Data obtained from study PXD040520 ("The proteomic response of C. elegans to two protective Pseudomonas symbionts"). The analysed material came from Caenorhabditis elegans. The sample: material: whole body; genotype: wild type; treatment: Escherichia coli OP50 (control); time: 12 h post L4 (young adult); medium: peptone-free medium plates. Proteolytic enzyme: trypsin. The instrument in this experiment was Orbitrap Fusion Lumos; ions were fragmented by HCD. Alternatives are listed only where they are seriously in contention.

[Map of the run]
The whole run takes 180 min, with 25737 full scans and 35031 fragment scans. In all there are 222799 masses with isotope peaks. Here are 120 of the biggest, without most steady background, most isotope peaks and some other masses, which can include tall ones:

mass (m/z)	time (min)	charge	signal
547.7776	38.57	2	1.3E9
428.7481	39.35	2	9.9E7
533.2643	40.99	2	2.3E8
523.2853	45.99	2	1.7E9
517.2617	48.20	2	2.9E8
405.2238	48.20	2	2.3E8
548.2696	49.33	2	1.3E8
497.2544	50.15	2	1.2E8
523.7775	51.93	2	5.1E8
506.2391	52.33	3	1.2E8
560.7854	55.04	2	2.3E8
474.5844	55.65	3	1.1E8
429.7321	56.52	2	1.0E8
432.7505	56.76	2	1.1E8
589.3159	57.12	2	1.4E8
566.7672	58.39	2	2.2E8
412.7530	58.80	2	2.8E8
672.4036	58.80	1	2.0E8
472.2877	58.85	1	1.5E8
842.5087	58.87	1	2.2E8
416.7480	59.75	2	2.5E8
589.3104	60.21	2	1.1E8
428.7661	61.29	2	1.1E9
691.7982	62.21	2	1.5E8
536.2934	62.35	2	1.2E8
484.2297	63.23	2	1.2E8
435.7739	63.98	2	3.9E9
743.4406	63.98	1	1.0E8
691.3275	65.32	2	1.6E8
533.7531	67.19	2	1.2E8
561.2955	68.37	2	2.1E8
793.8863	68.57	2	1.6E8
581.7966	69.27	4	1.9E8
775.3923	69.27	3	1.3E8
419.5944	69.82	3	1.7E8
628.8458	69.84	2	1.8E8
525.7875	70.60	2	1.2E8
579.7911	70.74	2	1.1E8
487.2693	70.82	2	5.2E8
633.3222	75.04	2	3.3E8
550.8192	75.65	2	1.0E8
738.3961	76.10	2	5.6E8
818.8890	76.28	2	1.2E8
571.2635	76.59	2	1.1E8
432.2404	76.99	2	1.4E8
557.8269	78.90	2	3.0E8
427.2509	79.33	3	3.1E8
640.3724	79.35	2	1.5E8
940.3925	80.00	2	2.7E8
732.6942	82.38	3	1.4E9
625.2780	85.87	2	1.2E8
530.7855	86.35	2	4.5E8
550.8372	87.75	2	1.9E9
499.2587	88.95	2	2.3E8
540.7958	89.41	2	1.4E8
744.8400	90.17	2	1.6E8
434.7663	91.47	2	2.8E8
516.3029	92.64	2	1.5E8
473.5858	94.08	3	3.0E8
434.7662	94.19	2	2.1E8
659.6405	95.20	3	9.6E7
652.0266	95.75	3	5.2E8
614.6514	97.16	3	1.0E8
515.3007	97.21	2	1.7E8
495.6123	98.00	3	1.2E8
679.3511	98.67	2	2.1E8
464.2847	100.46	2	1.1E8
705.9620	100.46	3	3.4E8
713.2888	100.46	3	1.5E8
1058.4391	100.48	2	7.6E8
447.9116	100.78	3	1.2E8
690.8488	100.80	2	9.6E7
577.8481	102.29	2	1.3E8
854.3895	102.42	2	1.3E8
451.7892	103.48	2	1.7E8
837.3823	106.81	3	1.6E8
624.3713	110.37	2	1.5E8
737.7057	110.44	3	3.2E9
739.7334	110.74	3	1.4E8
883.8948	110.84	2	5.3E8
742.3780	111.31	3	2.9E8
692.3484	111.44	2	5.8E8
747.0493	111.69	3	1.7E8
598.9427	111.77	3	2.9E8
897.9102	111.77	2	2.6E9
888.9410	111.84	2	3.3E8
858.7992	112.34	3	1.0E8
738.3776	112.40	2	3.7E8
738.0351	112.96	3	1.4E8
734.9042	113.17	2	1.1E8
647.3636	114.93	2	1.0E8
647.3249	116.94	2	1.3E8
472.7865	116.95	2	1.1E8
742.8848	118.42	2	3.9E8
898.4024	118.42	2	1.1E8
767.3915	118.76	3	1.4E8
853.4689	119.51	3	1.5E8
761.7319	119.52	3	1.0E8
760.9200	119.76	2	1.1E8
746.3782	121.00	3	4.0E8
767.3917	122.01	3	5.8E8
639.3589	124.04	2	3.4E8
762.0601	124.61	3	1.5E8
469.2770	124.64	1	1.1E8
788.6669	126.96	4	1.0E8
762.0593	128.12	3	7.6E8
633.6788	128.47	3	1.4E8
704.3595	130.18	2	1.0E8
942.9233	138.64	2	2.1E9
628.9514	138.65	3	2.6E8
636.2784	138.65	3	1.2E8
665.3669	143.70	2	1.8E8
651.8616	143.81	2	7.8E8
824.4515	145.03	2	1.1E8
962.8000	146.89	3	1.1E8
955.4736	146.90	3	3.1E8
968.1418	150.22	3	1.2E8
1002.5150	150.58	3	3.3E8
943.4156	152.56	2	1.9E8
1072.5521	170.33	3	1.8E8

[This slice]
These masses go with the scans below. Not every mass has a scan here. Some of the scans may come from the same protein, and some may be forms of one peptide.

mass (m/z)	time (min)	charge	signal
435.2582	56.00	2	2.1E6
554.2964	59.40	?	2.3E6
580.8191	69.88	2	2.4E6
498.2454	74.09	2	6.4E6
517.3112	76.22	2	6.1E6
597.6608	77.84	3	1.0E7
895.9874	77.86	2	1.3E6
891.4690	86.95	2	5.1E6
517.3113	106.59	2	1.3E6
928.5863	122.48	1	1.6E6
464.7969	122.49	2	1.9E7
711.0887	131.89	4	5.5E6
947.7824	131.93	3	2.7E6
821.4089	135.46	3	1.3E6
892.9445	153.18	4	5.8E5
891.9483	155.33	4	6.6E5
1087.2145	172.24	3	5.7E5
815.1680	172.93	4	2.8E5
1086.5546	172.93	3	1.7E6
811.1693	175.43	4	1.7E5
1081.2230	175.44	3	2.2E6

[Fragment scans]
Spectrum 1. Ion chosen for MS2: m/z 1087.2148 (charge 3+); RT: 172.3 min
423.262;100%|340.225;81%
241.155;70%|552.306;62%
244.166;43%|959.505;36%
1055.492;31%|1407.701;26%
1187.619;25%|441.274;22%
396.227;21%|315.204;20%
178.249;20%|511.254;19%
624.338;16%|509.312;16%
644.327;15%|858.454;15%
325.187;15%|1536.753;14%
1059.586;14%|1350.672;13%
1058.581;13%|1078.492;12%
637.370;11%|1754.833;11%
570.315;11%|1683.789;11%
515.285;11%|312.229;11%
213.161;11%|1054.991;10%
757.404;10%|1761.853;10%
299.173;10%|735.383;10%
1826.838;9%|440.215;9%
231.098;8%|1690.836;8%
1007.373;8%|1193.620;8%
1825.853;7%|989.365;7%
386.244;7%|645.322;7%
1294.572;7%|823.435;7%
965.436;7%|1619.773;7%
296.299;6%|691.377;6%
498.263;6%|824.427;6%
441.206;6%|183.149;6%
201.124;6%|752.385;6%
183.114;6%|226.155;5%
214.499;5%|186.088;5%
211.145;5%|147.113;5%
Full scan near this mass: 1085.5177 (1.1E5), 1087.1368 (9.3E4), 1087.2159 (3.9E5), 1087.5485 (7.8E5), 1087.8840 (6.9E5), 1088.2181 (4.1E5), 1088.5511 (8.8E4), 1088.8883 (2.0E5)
Interpreted peaks:
  147.113 y1
  244.166 y2
  315.204 y3
  386.244 y4
  515.285 y5
  644.327 y6
  757.404 y7
  858.454 y8
  959.505 y9
  1058.581 y10
  1187.619 y11
  1350.672 y12
  1407.701 y13
  1536.753 y14
  1683.789 y15
  1754.833 y16
  1825.853 y17
  241.155 b2
  340.225 b3
  441.274 b4
  570.315 b5
  226.155 y2-H2O
  498.263 y5-NH3
  1761.853 y17-CH4SO
  423.262 b4-H2O
  552.306 b5-H2O
  213.161 a2
  312.229 a3
  183.114 int. VT-H2O
  183.149 int. PI-CO
  186.088 int. NA
  201.124 int. VT
  211.145 int. PI
  231.098 int. TE
  299.173 int. INA
  325.187 int. PIN
  396.227 int. PINA
  440.215 int. DPIN
  509.312 int. PINAL
  637.370 int. PINALQ
  1059.586 y10 isotope
Likeliest peptide: [Formyl]-VIVTEIDPINALQAAM[Oxidation]EGYEVTTLEEAAPK - 90%

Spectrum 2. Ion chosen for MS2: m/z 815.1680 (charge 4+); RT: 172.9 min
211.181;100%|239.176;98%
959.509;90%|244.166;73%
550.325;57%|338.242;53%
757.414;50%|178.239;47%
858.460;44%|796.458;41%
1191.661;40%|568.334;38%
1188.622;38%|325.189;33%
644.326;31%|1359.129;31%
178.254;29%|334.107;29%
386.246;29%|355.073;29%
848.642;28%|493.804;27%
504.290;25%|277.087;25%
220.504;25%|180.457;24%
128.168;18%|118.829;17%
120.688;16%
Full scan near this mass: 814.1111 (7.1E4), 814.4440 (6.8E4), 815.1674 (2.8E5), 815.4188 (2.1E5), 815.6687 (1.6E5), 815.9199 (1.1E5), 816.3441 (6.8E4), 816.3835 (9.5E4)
Interpreted peaks:
  244.166 y2
  386.246 y4
  644.326 y6
  757.414 y7
  858.460 y8
  959.509 y9
  239.176 b2
  338.242 b3
  568.334 b5
  796.458 b7
  1191.661 b11
  550.325 b5-H2O
  211.181 a2
  277.087 int. M[Oxidation]E
  325.189 int. PIN
  334.107 int. M[Oxidation]EG
Likeliest peptide: [Delta:H(2)C(2)]-VIVTEIDPINALQAAM[Oxidation]EGYEVTTLEEAAPK - 40%

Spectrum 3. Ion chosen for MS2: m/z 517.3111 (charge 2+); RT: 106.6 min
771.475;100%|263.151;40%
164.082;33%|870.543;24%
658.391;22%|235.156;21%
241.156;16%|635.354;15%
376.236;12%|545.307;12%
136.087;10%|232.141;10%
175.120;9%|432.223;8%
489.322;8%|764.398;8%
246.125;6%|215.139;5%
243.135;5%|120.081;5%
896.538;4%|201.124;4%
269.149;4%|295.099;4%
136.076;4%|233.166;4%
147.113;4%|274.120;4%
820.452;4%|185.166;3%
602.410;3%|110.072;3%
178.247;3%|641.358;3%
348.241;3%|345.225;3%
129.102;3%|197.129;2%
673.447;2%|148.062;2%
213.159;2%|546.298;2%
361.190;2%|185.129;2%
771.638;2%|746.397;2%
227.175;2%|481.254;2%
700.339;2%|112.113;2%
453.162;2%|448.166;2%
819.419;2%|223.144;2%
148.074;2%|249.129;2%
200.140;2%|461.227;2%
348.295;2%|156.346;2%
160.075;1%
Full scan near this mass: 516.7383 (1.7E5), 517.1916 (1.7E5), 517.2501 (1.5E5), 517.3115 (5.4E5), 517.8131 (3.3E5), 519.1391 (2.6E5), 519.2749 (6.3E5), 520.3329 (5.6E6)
Interpreted peaks:
  175.120 y1
  232.141 y2
  432.223 y4
  545.307 y5
  658.391 y6
  771.475 y7
  870.543 y8
  164.082 b1
  263.151 b2
  376.236 b3
  489.322 b4
  602.410 b5
  673.447 b6
  641.358 y6-NH3
  136.087 a1
  235.156 a2
  348.241 a3
  185.129 int. LA
  185.166 int. VI-CO
  213.159 int. VI
  227.175 int. IL
  110.072 imm H
Likeliest peptide: [Delta:H(2)C(2)]-HVILLAEGR - 85%

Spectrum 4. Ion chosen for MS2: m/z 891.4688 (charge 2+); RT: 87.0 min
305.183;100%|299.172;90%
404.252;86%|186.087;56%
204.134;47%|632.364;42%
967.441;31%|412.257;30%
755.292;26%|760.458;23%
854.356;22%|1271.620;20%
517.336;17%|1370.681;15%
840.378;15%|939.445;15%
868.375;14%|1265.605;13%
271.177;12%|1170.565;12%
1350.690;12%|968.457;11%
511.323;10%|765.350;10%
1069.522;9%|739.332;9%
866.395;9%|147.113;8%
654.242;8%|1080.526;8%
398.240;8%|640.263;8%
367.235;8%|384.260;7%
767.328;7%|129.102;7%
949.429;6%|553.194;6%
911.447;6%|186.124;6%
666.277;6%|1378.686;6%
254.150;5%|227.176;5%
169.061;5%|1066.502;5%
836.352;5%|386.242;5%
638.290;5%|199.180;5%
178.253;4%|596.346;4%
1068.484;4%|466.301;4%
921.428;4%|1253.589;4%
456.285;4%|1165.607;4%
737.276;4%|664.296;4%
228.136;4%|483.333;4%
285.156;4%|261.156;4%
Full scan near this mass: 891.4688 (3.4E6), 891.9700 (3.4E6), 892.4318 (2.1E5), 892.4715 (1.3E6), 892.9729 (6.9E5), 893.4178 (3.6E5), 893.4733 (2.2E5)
Interpreted peaks:
  147.113 y1
  204.134 y2
  305.183 y3
  404.252 y4
  517.336 y5
  632.364 y6
  760.458 y7
  911.447 y8
  1069.522 y10
  1170.565 y11
  1271.620 y12
  1370.681 y13
  186.087 b2
  299.172 b3
  412.257 b4
  511.323 b5
  1265.605 b12
  1378.686 b13
  129.102 y1-H2O
  186.124 y2-H2O
  386.242 y4-H2O
  169.061 b2-NH3
  271.177 a3
  384.260 a4
  483.333 a5
  1350.690 a13
  199.180 int. II-CO
  227.176 int. II
  228.136 int. NI
  456.285 int. KDIV
Likeliest peptide: ANIIVTTTGC[Trioxidation]KDIVTGK - 90%

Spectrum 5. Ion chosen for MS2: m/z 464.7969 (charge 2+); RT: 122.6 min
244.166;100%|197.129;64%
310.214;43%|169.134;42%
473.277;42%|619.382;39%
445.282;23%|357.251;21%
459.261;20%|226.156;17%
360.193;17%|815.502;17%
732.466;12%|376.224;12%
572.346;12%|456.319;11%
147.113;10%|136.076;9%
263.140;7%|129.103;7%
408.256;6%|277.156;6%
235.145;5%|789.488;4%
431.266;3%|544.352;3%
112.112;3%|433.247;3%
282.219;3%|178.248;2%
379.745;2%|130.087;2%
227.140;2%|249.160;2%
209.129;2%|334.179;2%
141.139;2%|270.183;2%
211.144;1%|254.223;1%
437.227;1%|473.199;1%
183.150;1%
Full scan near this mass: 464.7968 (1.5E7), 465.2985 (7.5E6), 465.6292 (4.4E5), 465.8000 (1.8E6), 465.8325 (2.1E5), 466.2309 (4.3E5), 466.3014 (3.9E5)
Interpreted peaks:
  147.113 y1
  244.166 y2
  357.251 y3
  456.319 y4
  619.382 y5
  732.466 y6
  789.488 y7
  197.129 b2
  310.214 b3
  473.277 b4
  572.346 b5
  129.103 y1-H2O
  130.087 y1-NH3
  226.156 y2-H2O
  227.140 y2-NH3
  112.112 a1
  169.134 a2
  282.219 a3
  445.282 a4
  544.352 a5
  183.150 int. LP-CO
  211.144 int. LP
  235.145 int. YV-CO
  249.160 int. LY-CO
  263.140 int. YV
  277.156 int. LY
  334.179 int. GLY
  376.224 int. LYV
  433.247 int. GLYV
  136.076 imm Y
Likeliest peptide: [Delta:H(2)C(2)]-LGLYVLPK - 85%

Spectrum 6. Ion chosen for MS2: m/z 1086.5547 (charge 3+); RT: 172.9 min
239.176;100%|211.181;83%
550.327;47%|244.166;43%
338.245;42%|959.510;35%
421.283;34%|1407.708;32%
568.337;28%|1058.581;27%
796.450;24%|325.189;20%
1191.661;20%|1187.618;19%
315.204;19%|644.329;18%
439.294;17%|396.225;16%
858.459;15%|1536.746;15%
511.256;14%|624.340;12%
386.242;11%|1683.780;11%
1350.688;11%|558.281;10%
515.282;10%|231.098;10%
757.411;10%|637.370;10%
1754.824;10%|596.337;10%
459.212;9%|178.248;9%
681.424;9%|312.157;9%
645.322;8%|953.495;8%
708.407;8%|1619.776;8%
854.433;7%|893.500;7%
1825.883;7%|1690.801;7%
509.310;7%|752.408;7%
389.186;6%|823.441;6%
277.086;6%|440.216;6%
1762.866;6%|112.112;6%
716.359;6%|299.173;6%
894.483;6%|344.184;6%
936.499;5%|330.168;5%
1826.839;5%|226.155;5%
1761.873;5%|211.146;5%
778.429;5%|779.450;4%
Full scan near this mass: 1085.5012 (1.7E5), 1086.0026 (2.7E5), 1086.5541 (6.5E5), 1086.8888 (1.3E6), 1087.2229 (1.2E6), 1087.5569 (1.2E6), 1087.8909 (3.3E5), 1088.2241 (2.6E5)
Relative to scan 1, this peptide measures about 1.98 Da lighter. Recurring here: that scan's y10, y11, y12, y13, y14, y15, y16 and y17. Shifted by that mass: that scan's b2 to 239.176, b3 to 338.245, b4 to 439.294, b5 to 568.337.
Interpreted peaks:
  244.166 y2
  315.204 y3
  386.242 y4
  515.282 y5
  644.329 y6
  757.411 y7
  858.459 y8
  959.510 y9
  1058.581 y10
  1187.618 y11
  1350.688 y12
  1407.708 y13
  1536.746 y14
  1683.780 y15
  1754.824 y16
  1825.883 y17
  239.176 b2
  338.245 b3
  439.294 b4
  568.337 b5
  681.424 b6
  796.450 b7
  893.500 b8
  1191.661 b11
  226.155 y2-H2O
  1761.873 y17-CH4SO
  421.283 b4-H2O
  550.327 b5-H2O
  778.429 b7-H2O
  211.181 a2
  211.146 int. PI
  231.098 int. TE
  277.086 int. M[Oxidation]E
  299.173 int. INA
  312.157 int. VTE-H2O
  325.189 int. PIN
  330.168 int. VTE
  344.184 int. TEI
  396.225 int. PINA
  440.216 int. DPIN
  459.212 int. TEID
  509.310 int. PINAL
  637.370 int. PINALQ
  1762.866 y17-CH4SO isotope
Likeliest peptide: [Delta:H(2)C(2)]-VIVTEIDPINALQAAM[Oxidation]EGYEVTTLEEAAPK - 90%

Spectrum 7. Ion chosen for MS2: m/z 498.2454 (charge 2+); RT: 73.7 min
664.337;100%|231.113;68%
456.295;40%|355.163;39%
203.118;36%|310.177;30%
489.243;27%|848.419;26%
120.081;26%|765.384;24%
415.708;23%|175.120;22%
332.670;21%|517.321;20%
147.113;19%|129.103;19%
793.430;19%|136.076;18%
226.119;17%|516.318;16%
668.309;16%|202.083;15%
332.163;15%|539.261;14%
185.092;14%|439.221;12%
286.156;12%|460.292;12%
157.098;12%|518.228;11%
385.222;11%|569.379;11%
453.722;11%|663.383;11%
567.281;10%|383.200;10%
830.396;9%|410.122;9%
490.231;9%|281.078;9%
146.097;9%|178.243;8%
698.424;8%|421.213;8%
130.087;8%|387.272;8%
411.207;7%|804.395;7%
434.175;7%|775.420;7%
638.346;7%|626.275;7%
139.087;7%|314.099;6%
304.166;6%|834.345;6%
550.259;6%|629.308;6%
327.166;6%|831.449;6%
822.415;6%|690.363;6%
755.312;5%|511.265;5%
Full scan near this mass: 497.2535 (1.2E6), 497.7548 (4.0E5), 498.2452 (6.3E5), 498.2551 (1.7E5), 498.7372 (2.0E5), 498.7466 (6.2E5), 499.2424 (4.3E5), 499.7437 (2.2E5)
Interpreted peaks:
  147.113 y1
  310.177 y2
  439.221 y3
  567.281 y4
  664.337 y5
  332.670 y5++
  765.384 y6
  383.200 y6++
  822.415 y7
  231.113 b2
  332.163 b3
  129.103 y1-H2O
  130.087 y1-NH3
  421.213 y3-H2O
  550.259 y4-NH3
  804.395 y7-H2O
  411.207 b4-H2O
  539.261 b5-H2O
  668.309 b6-H2O
  146.097 a1
  203.118 a2
  304.166 a3
  489.243 precursor-H2O++
  226.119 int. PQ
  327.166 int. TPQ
  355.163 int. PQE
  518.228 int. PQEY
  120.081 imm F
  136.076 imm Y
Likeliest peptide: [Delta:H(2)C(2)]-FGTPQEYK - 85%

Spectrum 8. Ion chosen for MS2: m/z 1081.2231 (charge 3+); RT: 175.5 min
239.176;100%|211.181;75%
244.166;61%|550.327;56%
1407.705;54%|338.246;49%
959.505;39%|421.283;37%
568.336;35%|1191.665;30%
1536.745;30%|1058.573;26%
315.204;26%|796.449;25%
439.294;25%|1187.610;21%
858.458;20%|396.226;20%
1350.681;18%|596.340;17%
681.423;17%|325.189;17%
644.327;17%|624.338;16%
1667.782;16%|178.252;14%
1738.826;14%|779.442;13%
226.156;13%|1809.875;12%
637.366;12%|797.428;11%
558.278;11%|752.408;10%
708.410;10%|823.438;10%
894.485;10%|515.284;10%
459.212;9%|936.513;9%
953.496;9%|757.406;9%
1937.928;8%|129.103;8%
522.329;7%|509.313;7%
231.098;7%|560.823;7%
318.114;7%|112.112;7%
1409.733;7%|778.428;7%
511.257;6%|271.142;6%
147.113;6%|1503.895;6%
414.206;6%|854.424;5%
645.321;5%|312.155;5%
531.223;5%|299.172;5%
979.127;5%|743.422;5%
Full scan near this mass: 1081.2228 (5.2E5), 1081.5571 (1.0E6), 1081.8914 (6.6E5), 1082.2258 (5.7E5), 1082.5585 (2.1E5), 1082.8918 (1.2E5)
Compared with scan 6, this peptide measures about 15.99 Da lighter. Shared peaks include scan 6's y7, y8, y9, y10, y11, y12, y13 and y14. Moved by the same mass: scan 6's y15 to 1667.782, y16 to 1738.826, y17 to 1809.875.
Interpreted peaks:
  147.113 y1
  244.166 y2
  315.204 y3
  515.284 y5
  644.327 y6
  757.406 y7
  858.458 y8
  959.505 y9
  1058.573 y10
  1187.610 y11
  1350.681 y12
  1407.705 y13
  1536.745 y14
  1667.782 y15
  1738.826 y16
  1809.875 y17
  1937.928 y18
  239.176 b2
  338.246 b3
  439.294 b4
  568.336 b5
  681.423 b6
  796.449 b7
  1191.665 b11
  129.103 y1-H2O
  226.156 y2-H2O
  421.283 b4-H2O
  550.327 b5-H2O
  211.181 a2
  231.098 int. TE
  271.142 int. QAA
  299.172 int. INA
  318.114 int. MEG
  325.189 int. PIN
  396.226 int. PINA
  459.212 int. TEID
  509.313 int. PINAL
  637.366 int. PINALQ
Likeliest peptide: [Delta:H(2)C(2)]-VIVTEIDPINALQAAMEGYEVTTLEEAAPK - 90%

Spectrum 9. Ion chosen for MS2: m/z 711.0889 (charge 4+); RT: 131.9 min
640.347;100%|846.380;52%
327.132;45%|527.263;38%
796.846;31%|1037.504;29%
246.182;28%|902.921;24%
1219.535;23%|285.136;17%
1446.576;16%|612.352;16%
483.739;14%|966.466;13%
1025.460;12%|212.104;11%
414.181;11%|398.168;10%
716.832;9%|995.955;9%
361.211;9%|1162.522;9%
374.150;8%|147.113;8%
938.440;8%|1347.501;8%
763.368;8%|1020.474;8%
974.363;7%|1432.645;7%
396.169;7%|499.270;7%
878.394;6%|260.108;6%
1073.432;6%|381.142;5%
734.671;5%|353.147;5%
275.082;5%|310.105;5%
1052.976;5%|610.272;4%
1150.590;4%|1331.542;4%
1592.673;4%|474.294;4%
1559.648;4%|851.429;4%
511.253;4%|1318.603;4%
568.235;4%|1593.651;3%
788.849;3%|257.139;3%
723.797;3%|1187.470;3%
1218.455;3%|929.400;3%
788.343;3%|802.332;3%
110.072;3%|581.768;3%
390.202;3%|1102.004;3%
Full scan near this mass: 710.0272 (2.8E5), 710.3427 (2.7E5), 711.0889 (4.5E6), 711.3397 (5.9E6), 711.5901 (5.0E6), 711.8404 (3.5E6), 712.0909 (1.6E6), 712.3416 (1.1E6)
Interpreted peaks:
  147.113 y1
  246.182 y2
  361.211 y3
  474.294 y4
  763.368 y6
  878.394 y7
  1025.460 y8
  1162.522 y9
  581.768 y9++
  1219.535 y10
  610.272 y10++
  1318.603 y11
  1432.645 y12
  716.832 y12++
  1592.673 y13
  796.846 y13++
  846.380 y14++
  902.921 y15++
  938.440 y16++
  995.955 y17++
  1052.976 y18++
  734.671 y19+++
  285.136 b2
  414.181 b3
  527.263 b4
  640.347 b5
  851.429 b7
  966.466 b8
  483.739 b8++
  1037.504 b9
  1150.590 b10
  788.343 y13-NH3++
  396.169 b3-H2O
  1020.474 b9-NH3
  257.139 a2
  499.270 a4
  612.352 a5
  212.104 int. PN
  260.108 int. VC[Carbamidomethyl]
  275.082 int. C[Carbamidomethyl]N
  327.132 int. PND
  374.150 int. VC[Carbamidomethyl]N
  390.202 int. FEL
  398.168 int. PNDA
  511.253 int. PNDAI
  110.072 imm H
  788.849 y13-NH3++ isotope
Likeliest peptide: HFELLPNDAIVC[Carbamidomethyl]NVGHFDC[Carbamidomethyl]EIDVK - 99%

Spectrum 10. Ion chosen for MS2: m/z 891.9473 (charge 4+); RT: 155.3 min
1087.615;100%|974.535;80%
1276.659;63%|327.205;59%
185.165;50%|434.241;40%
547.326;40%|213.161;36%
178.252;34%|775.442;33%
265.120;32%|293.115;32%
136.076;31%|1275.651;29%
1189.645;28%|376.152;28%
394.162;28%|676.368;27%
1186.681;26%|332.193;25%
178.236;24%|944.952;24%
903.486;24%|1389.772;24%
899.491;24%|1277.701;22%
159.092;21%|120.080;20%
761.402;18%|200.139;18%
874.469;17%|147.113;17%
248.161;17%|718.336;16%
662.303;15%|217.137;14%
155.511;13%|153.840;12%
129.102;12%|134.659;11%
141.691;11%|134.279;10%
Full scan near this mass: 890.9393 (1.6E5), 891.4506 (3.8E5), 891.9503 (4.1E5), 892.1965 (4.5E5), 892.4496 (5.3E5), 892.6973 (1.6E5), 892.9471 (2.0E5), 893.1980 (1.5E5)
Interpreted peaks:
  147.113 y1
  248.161 y2
  434.241 y3
  547.326 y4
  676.368 y5
  775.442 y6
  903.486 y7
  974.535 y8
  1087.615 y9
  1186.681 y10
  213.161 b2
  327.205 b3
  944.952 b18++
  129.102 y1-H2O
  185.165 a2
  120.080 imm F
  159.092 imm W
Likeliest peptide: LVNLGC[Carbamidomethyl]ATGHPSFVM[Oxidation]SNSFTNQVLAQVELWTK - 90%

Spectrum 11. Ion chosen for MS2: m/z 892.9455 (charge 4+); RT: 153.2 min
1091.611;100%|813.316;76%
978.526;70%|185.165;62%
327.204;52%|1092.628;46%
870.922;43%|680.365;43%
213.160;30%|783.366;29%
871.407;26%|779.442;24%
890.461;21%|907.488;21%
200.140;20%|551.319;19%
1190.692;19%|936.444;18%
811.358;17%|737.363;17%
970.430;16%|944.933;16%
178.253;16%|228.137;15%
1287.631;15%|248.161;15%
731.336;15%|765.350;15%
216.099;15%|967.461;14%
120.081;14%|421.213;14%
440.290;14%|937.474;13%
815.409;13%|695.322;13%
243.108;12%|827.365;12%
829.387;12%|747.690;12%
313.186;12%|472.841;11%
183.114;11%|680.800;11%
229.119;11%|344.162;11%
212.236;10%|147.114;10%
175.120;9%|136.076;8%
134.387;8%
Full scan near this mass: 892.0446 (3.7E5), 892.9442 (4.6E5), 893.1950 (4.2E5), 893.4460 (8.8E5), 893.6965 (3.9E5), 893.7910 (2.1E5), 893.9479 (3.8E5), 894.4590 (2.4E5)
Interpreted peaks:
  147.114 y1
  248.161 y2
  551.319 y4
  680.365 y5
  779.442 y6
  907.488 y7
  978.526 y8
  1091.611 y9
  1190.692 y10
  213.160 b2
  327.204 b3
  440.290 b4
  944.933 b18++
  421.213 y3-NH3
  890.461 y7-NH3
  1287.631 b24-NH3++
  185.165 a2
  200.140 int. NL-CO
  216.099 int. TN
  228.137 int. NL
  229.119 int. VE
  243.108 int. NQ
  313.186 int. LAQ
  120.081 imm F
Likeliest peptide: LVNLGC[Carbamidomethyl]ATGHPSFVM[Oxidation]SNSFTNQVLAQVELW[Trp->Kynurenin]TK - 35%

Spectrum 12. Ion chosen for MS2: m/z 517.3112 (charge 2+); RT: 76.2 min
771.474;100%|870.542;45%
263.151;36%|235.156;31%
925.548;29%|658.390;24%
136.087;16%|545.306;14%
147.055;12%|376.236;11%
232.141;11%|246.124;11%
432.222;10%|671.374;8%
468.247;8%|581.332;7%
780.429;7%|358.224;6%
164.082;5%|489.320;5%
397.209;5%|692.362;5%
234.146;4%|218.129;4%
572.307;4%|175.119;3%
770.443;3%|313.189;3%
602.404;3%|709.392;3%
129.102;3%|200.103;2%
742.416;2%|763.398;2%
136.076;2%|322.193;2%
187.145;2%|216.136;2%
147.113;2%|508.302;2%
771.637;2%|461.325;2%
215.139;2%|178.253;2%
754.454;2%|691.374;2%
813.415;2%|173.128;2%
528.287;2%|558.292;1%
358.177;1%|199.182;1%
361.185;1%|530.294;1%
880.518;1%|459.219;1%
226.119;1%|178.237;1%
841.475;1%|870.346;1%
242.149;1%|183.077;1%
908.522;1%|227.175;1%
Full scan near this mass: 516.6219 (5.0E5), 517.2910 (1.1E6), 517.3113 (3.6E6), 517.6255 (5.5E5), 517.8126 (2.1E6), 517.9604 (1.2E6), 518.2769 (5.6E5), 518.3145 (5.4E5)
The same precursor as scan 3, but 30 min earlier. The peaks in common include scan 3's b5, y1, y2, y4, y5, y6, y7 and y8.
Interpreted peaks:
  175.119 y1
  232.141 y2
  361.185 y3
  432.222 y4
  545.306 y5
  658.390 y6
  771.474 y7
  870.542 y8
  164.082 b1
  263.151 b2
  376.236 b3
  489.320 b4
  602.404 b5
  754.454 y7-NH3
  358.224 b3-H2O
  136.087 a1
  235.156 a2
  461.325 a4
  508.302 precursor-H2O++
  199.182 int. IL-CO
  227.175 int. IL
Likeliest peptide: [Delta:H(2)C(2)]-HVILLAEGR - 75%

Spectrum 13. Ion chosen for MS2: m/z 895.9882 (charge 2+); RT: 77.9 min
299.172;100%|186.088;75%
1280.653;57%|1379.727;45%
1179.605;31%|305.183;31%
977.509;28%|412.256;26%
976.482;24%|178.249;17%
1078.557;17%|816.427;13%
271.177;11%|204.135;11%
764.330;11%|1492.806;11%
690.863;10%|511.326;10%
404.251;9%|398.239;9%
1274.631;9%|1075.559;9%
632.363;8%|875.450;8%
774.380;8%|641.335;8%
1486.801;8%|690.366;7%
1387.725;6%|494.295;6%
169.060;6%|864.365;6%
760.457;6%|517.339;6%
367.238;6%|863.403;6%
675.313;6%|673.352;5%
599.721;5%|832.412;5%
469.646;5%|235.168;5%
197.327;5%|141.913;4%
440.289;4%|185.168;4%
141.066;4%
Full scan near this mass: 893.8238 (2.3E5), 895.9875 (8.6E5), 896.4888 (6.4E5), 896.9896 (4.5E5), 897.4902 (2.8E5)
Relative to scan 4, the neutral mass is about 9.04 Da heavier. The peaks in common include scan 4's b4, b5, y2, y3, y4, y5, y6 and y7. Moved by the same mass: that scan's b13 to 1387.725, y10 to 1078.557, y11 to 1179.605, y12 to 1280.653, y13 to 1379.727.
Interpreted peaks:
  204.135 y2
  305.183 y3
  404.251 y4
  517.339 y5
  632.363 y6
  760.457 y7
  977.509 y9
  1078.557 y10
  1179.605 y11
  1280.653 y12
  1379.727 y13
  690.366 y13++
  1492.806 y14
  186.088 b2
  299.172 b3
  412.256 b4
  511.326 b5
  1387.725 b13
  1486.801 b14
  169.060 b2-NH3
  494.295 b5-NH3
  271.177 a3
  440.289 int. NIIV
  690.863 y13++ isotope
Likeliest peptide: ANIIVTTTGC[Carbamidomethyl]KDIVTGK - 99%

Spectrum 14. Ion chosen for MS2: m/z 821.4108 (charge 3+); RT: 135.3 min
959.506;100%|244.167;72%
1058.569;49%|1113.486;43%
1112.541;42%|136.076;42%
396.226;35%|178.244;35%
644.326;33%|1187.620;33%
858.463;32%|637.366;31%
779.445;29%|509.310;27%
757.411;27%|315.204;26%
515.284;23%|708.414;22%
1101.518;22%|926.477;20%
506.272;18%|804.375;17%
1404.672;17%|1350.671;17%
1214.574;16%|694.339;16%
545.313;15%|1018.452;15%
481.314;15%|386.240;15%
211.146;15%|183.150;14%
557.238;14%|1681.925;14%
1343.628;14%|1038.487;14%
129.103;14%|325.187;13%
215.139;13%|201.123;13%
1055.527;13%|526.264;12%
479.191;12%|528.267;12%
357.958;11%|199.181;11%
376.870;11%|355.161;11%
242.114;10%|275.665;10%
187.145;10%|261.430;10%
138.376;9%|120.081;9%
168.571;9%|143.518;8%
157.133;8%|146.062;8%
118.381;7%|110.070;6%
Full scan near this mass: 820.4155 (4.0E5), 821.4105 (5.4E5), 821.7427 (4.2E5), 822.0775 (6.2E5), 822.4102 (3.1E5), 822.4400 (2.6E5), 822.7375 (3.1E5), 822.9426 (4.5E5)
Relative to scan 6, this peptide measures about 795.43 Da lighter. The peaks in common include scan 6's y5, y6, y7, y8, y9, y10, y11 and y12. Moved by the same mass: scan 6's b11 to 396.226 (b4 here).
Interpreted peaks:
  244.167 y2
  315.204 y3
  386.240 y4
  515.284 y5
  644.326 y6
  757.411 y7
  858.463 y8
  959.506 y9
  1058.569 y10
  1187.620 y11
  1350.671 y12
  211.146 b2
  325.187 b3
  396.226 b4
  509.310 b5
  637.366 b6
  708.414 b7
  779.445 b8
  926.477 b9
  1055.527 b10
  1112.541 b11
  129.103 y1-H2O
  1038.487 b10-NH3
  183.150 a2
  481.314 a5
  187.145 int. TL-CO
  201.123 int. VT
  215.139 int. TL
  136.076 imm Y
Likeliest peptide: PINALQAAM[Oxidation]EGYEVTTLEEAAPK - 99%

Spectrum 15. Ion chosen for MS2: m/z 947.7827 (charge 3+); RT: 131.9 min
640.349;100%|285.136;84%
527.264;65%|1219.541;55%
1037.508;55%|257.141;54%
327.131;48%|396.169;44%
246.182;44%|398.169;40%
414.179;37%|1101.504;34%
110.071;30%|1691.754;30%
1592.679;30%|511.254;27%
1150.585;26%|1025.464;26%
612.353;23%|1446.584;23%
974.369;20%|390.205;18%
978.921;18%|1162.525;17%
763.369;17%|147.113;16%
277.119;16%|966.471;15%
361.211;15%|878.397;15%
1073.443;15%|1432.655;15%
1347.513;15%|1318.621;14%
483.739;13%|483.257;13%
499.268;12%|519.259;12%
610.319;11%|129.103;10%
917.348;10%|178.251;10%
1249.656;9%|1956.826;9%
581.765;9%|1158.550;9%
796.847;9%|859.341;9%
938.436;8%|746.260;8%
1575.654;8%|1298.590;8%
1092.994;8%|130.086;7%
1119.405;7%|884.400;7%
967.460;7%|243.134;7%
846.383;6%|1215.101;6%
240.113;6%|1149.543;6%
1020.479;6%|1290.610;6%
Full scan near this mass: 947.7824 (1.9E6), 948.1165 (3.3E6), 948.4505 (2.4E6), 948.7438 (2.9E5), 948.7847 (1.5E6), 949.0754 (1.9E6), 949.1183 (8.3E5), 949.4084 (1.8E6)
The same neutral mass as scan 9, at another charge and at about the same time. Shared peaks include scan 9's y9++, y10, y11, y12, y13, y13++, y14++ and y16++.
Interpreted peaks:
  147.113 y1
  246.182 y2
  361.211 y3
  763.369 y6
  878.397 y7
  1025.464 y8
  1162.525 y9
  581.765 y9++
  1219.541 y10
  1318.621 y11
  1432.655 y12
  1592.679 y13
  796.847 y13++
  1691.754 y14
  846.383 y14++
  938.436 y16++
  1101.504 y19++
  285.136 b2
  414.179 b3
  527.264 b4
  640.349 b5
  966.471 b8
  483.739 b8++
  1037.508 b9
  519.259 b9++
  1150.585 b10
  1249.656 b11
  1298.590 b22++
  129.103 y1-H2O
  130.086 y1-NH3
  1575.654 y13-NH3
  1092.994 y19-NH3++
  1149.543 y20-NH3++
  396.169 b3-H2O
  1020.479 b9-NH3
  257.141 a2
  499.268 a4
  612.353 a5
  243.134 int. EL
  277.119 int. FE
  327.131 int. PND
  390.205 int. FEL
  398.169 int. PNDA
  511.254 int. PNDAI
  610.319 int. PNDAIV
  110.071 imm H
Likeliest peptide: HFELLPNDAIVC[Carbamidomethyl]NVGHFDC[Carbamidomethyl]EIDVK - 99%

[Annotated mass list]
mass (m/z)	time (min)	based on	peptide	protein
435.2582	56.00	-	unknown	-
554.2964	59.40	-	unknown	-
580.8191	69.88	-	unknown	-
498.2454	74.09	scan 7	[Delta:H(2)C(2)]-FGTPQEYK	ahcy-1
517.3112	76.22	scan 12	[Delta:H(2)C(2)]-HVILLAEGR (uncertain)	ahcy-1, if the peptide is right
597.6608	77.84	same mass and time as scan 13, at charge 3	ANIIVTTTGC[Carbamidomethyl]KDIVTGK	ahcy-1
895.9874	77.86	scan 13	ANIIVTTTGC[Carbamidomethyl]KDIVTGK	ahcy-1
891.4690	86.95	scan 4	ANIIVTTTGC[Trioxidation]KDIVTGK	ahcy-1
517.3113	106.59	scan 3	[Delta:H(2)C(2)]-HVILLAEGR	ahcy-1
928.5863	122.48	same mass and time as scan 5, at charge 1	[Delta:H(2)C(2)]-LGLYVLPK	ahcy-1
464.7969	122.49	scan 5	[Delta:H(2)C(2)]-LGLYVLPK	ahcy-1
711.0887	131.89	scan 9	HFELLPNDAIVC[Carbamidomethyl]NVGHFDC[Carbamidomethyl]EIDVK	ahcy-1
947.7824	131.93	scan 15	HFELLPNDAIVC[Carbamidomethyl]NVGHFDC[Carbamidomethyl]EIDVK	ahcy-1
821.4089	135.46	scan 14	PINALQAAM[Oxidation]EGYEVTTLEEAAPK	ahcy-1
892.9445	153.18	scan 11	LVNLGC[Carbamidomethyl]ATGHPSFVM[Oxidation]SNSFTNQVLAQVELW[Trp->Kynurenin]TK (only a guess)	ahcy-1, if the peptide is right
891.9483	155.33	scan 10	LVNLGC[Carbamidomethyl]ATGHPSFVM[Oxidation]SNSFTNQVLAQVELWTK	ahcy-1
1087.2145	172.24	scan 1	[Formyl]-VIVTEIDPINALQAAM[Oxidation]EGYEVTTLEEAAPK	ahcy-1
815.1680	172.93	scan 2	[Delta:H(2)C(2)]-VIVTEIDPINALQAAM[Oxidation]EGYEVTTLEEAAPK (only a guess)	ahcy-1, if the peptide is right
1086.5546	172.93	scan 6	[Delta:H(2)C(2)]-VIVTEIDPINALQAAM[Oxidation]EGYEVTTLEEAAPK	ahcy-1
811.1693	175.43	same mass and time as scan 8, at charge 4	[Delta:H(2)C(2)]-VIVTEIDPINALQAAMEGYEVTTLEEAAPK	ahcy-1
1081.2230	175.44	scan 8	[Delta:H(2)C(2)]-VIVTEIDPINALQAAMEGYEVTTLEEAAPK	ahcy-1

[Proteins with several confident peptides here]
- Scans 1, 3, 4, 5, 6, 7, 8, 9, 10, 13, 14 and 15: 8 peptides of Adenosylhomocysteinase (ahcy-1, P27604). These scans cover residues 241-311 and 337-393 of its 437 residues. Scans 2, 11 and 12 may belong here too.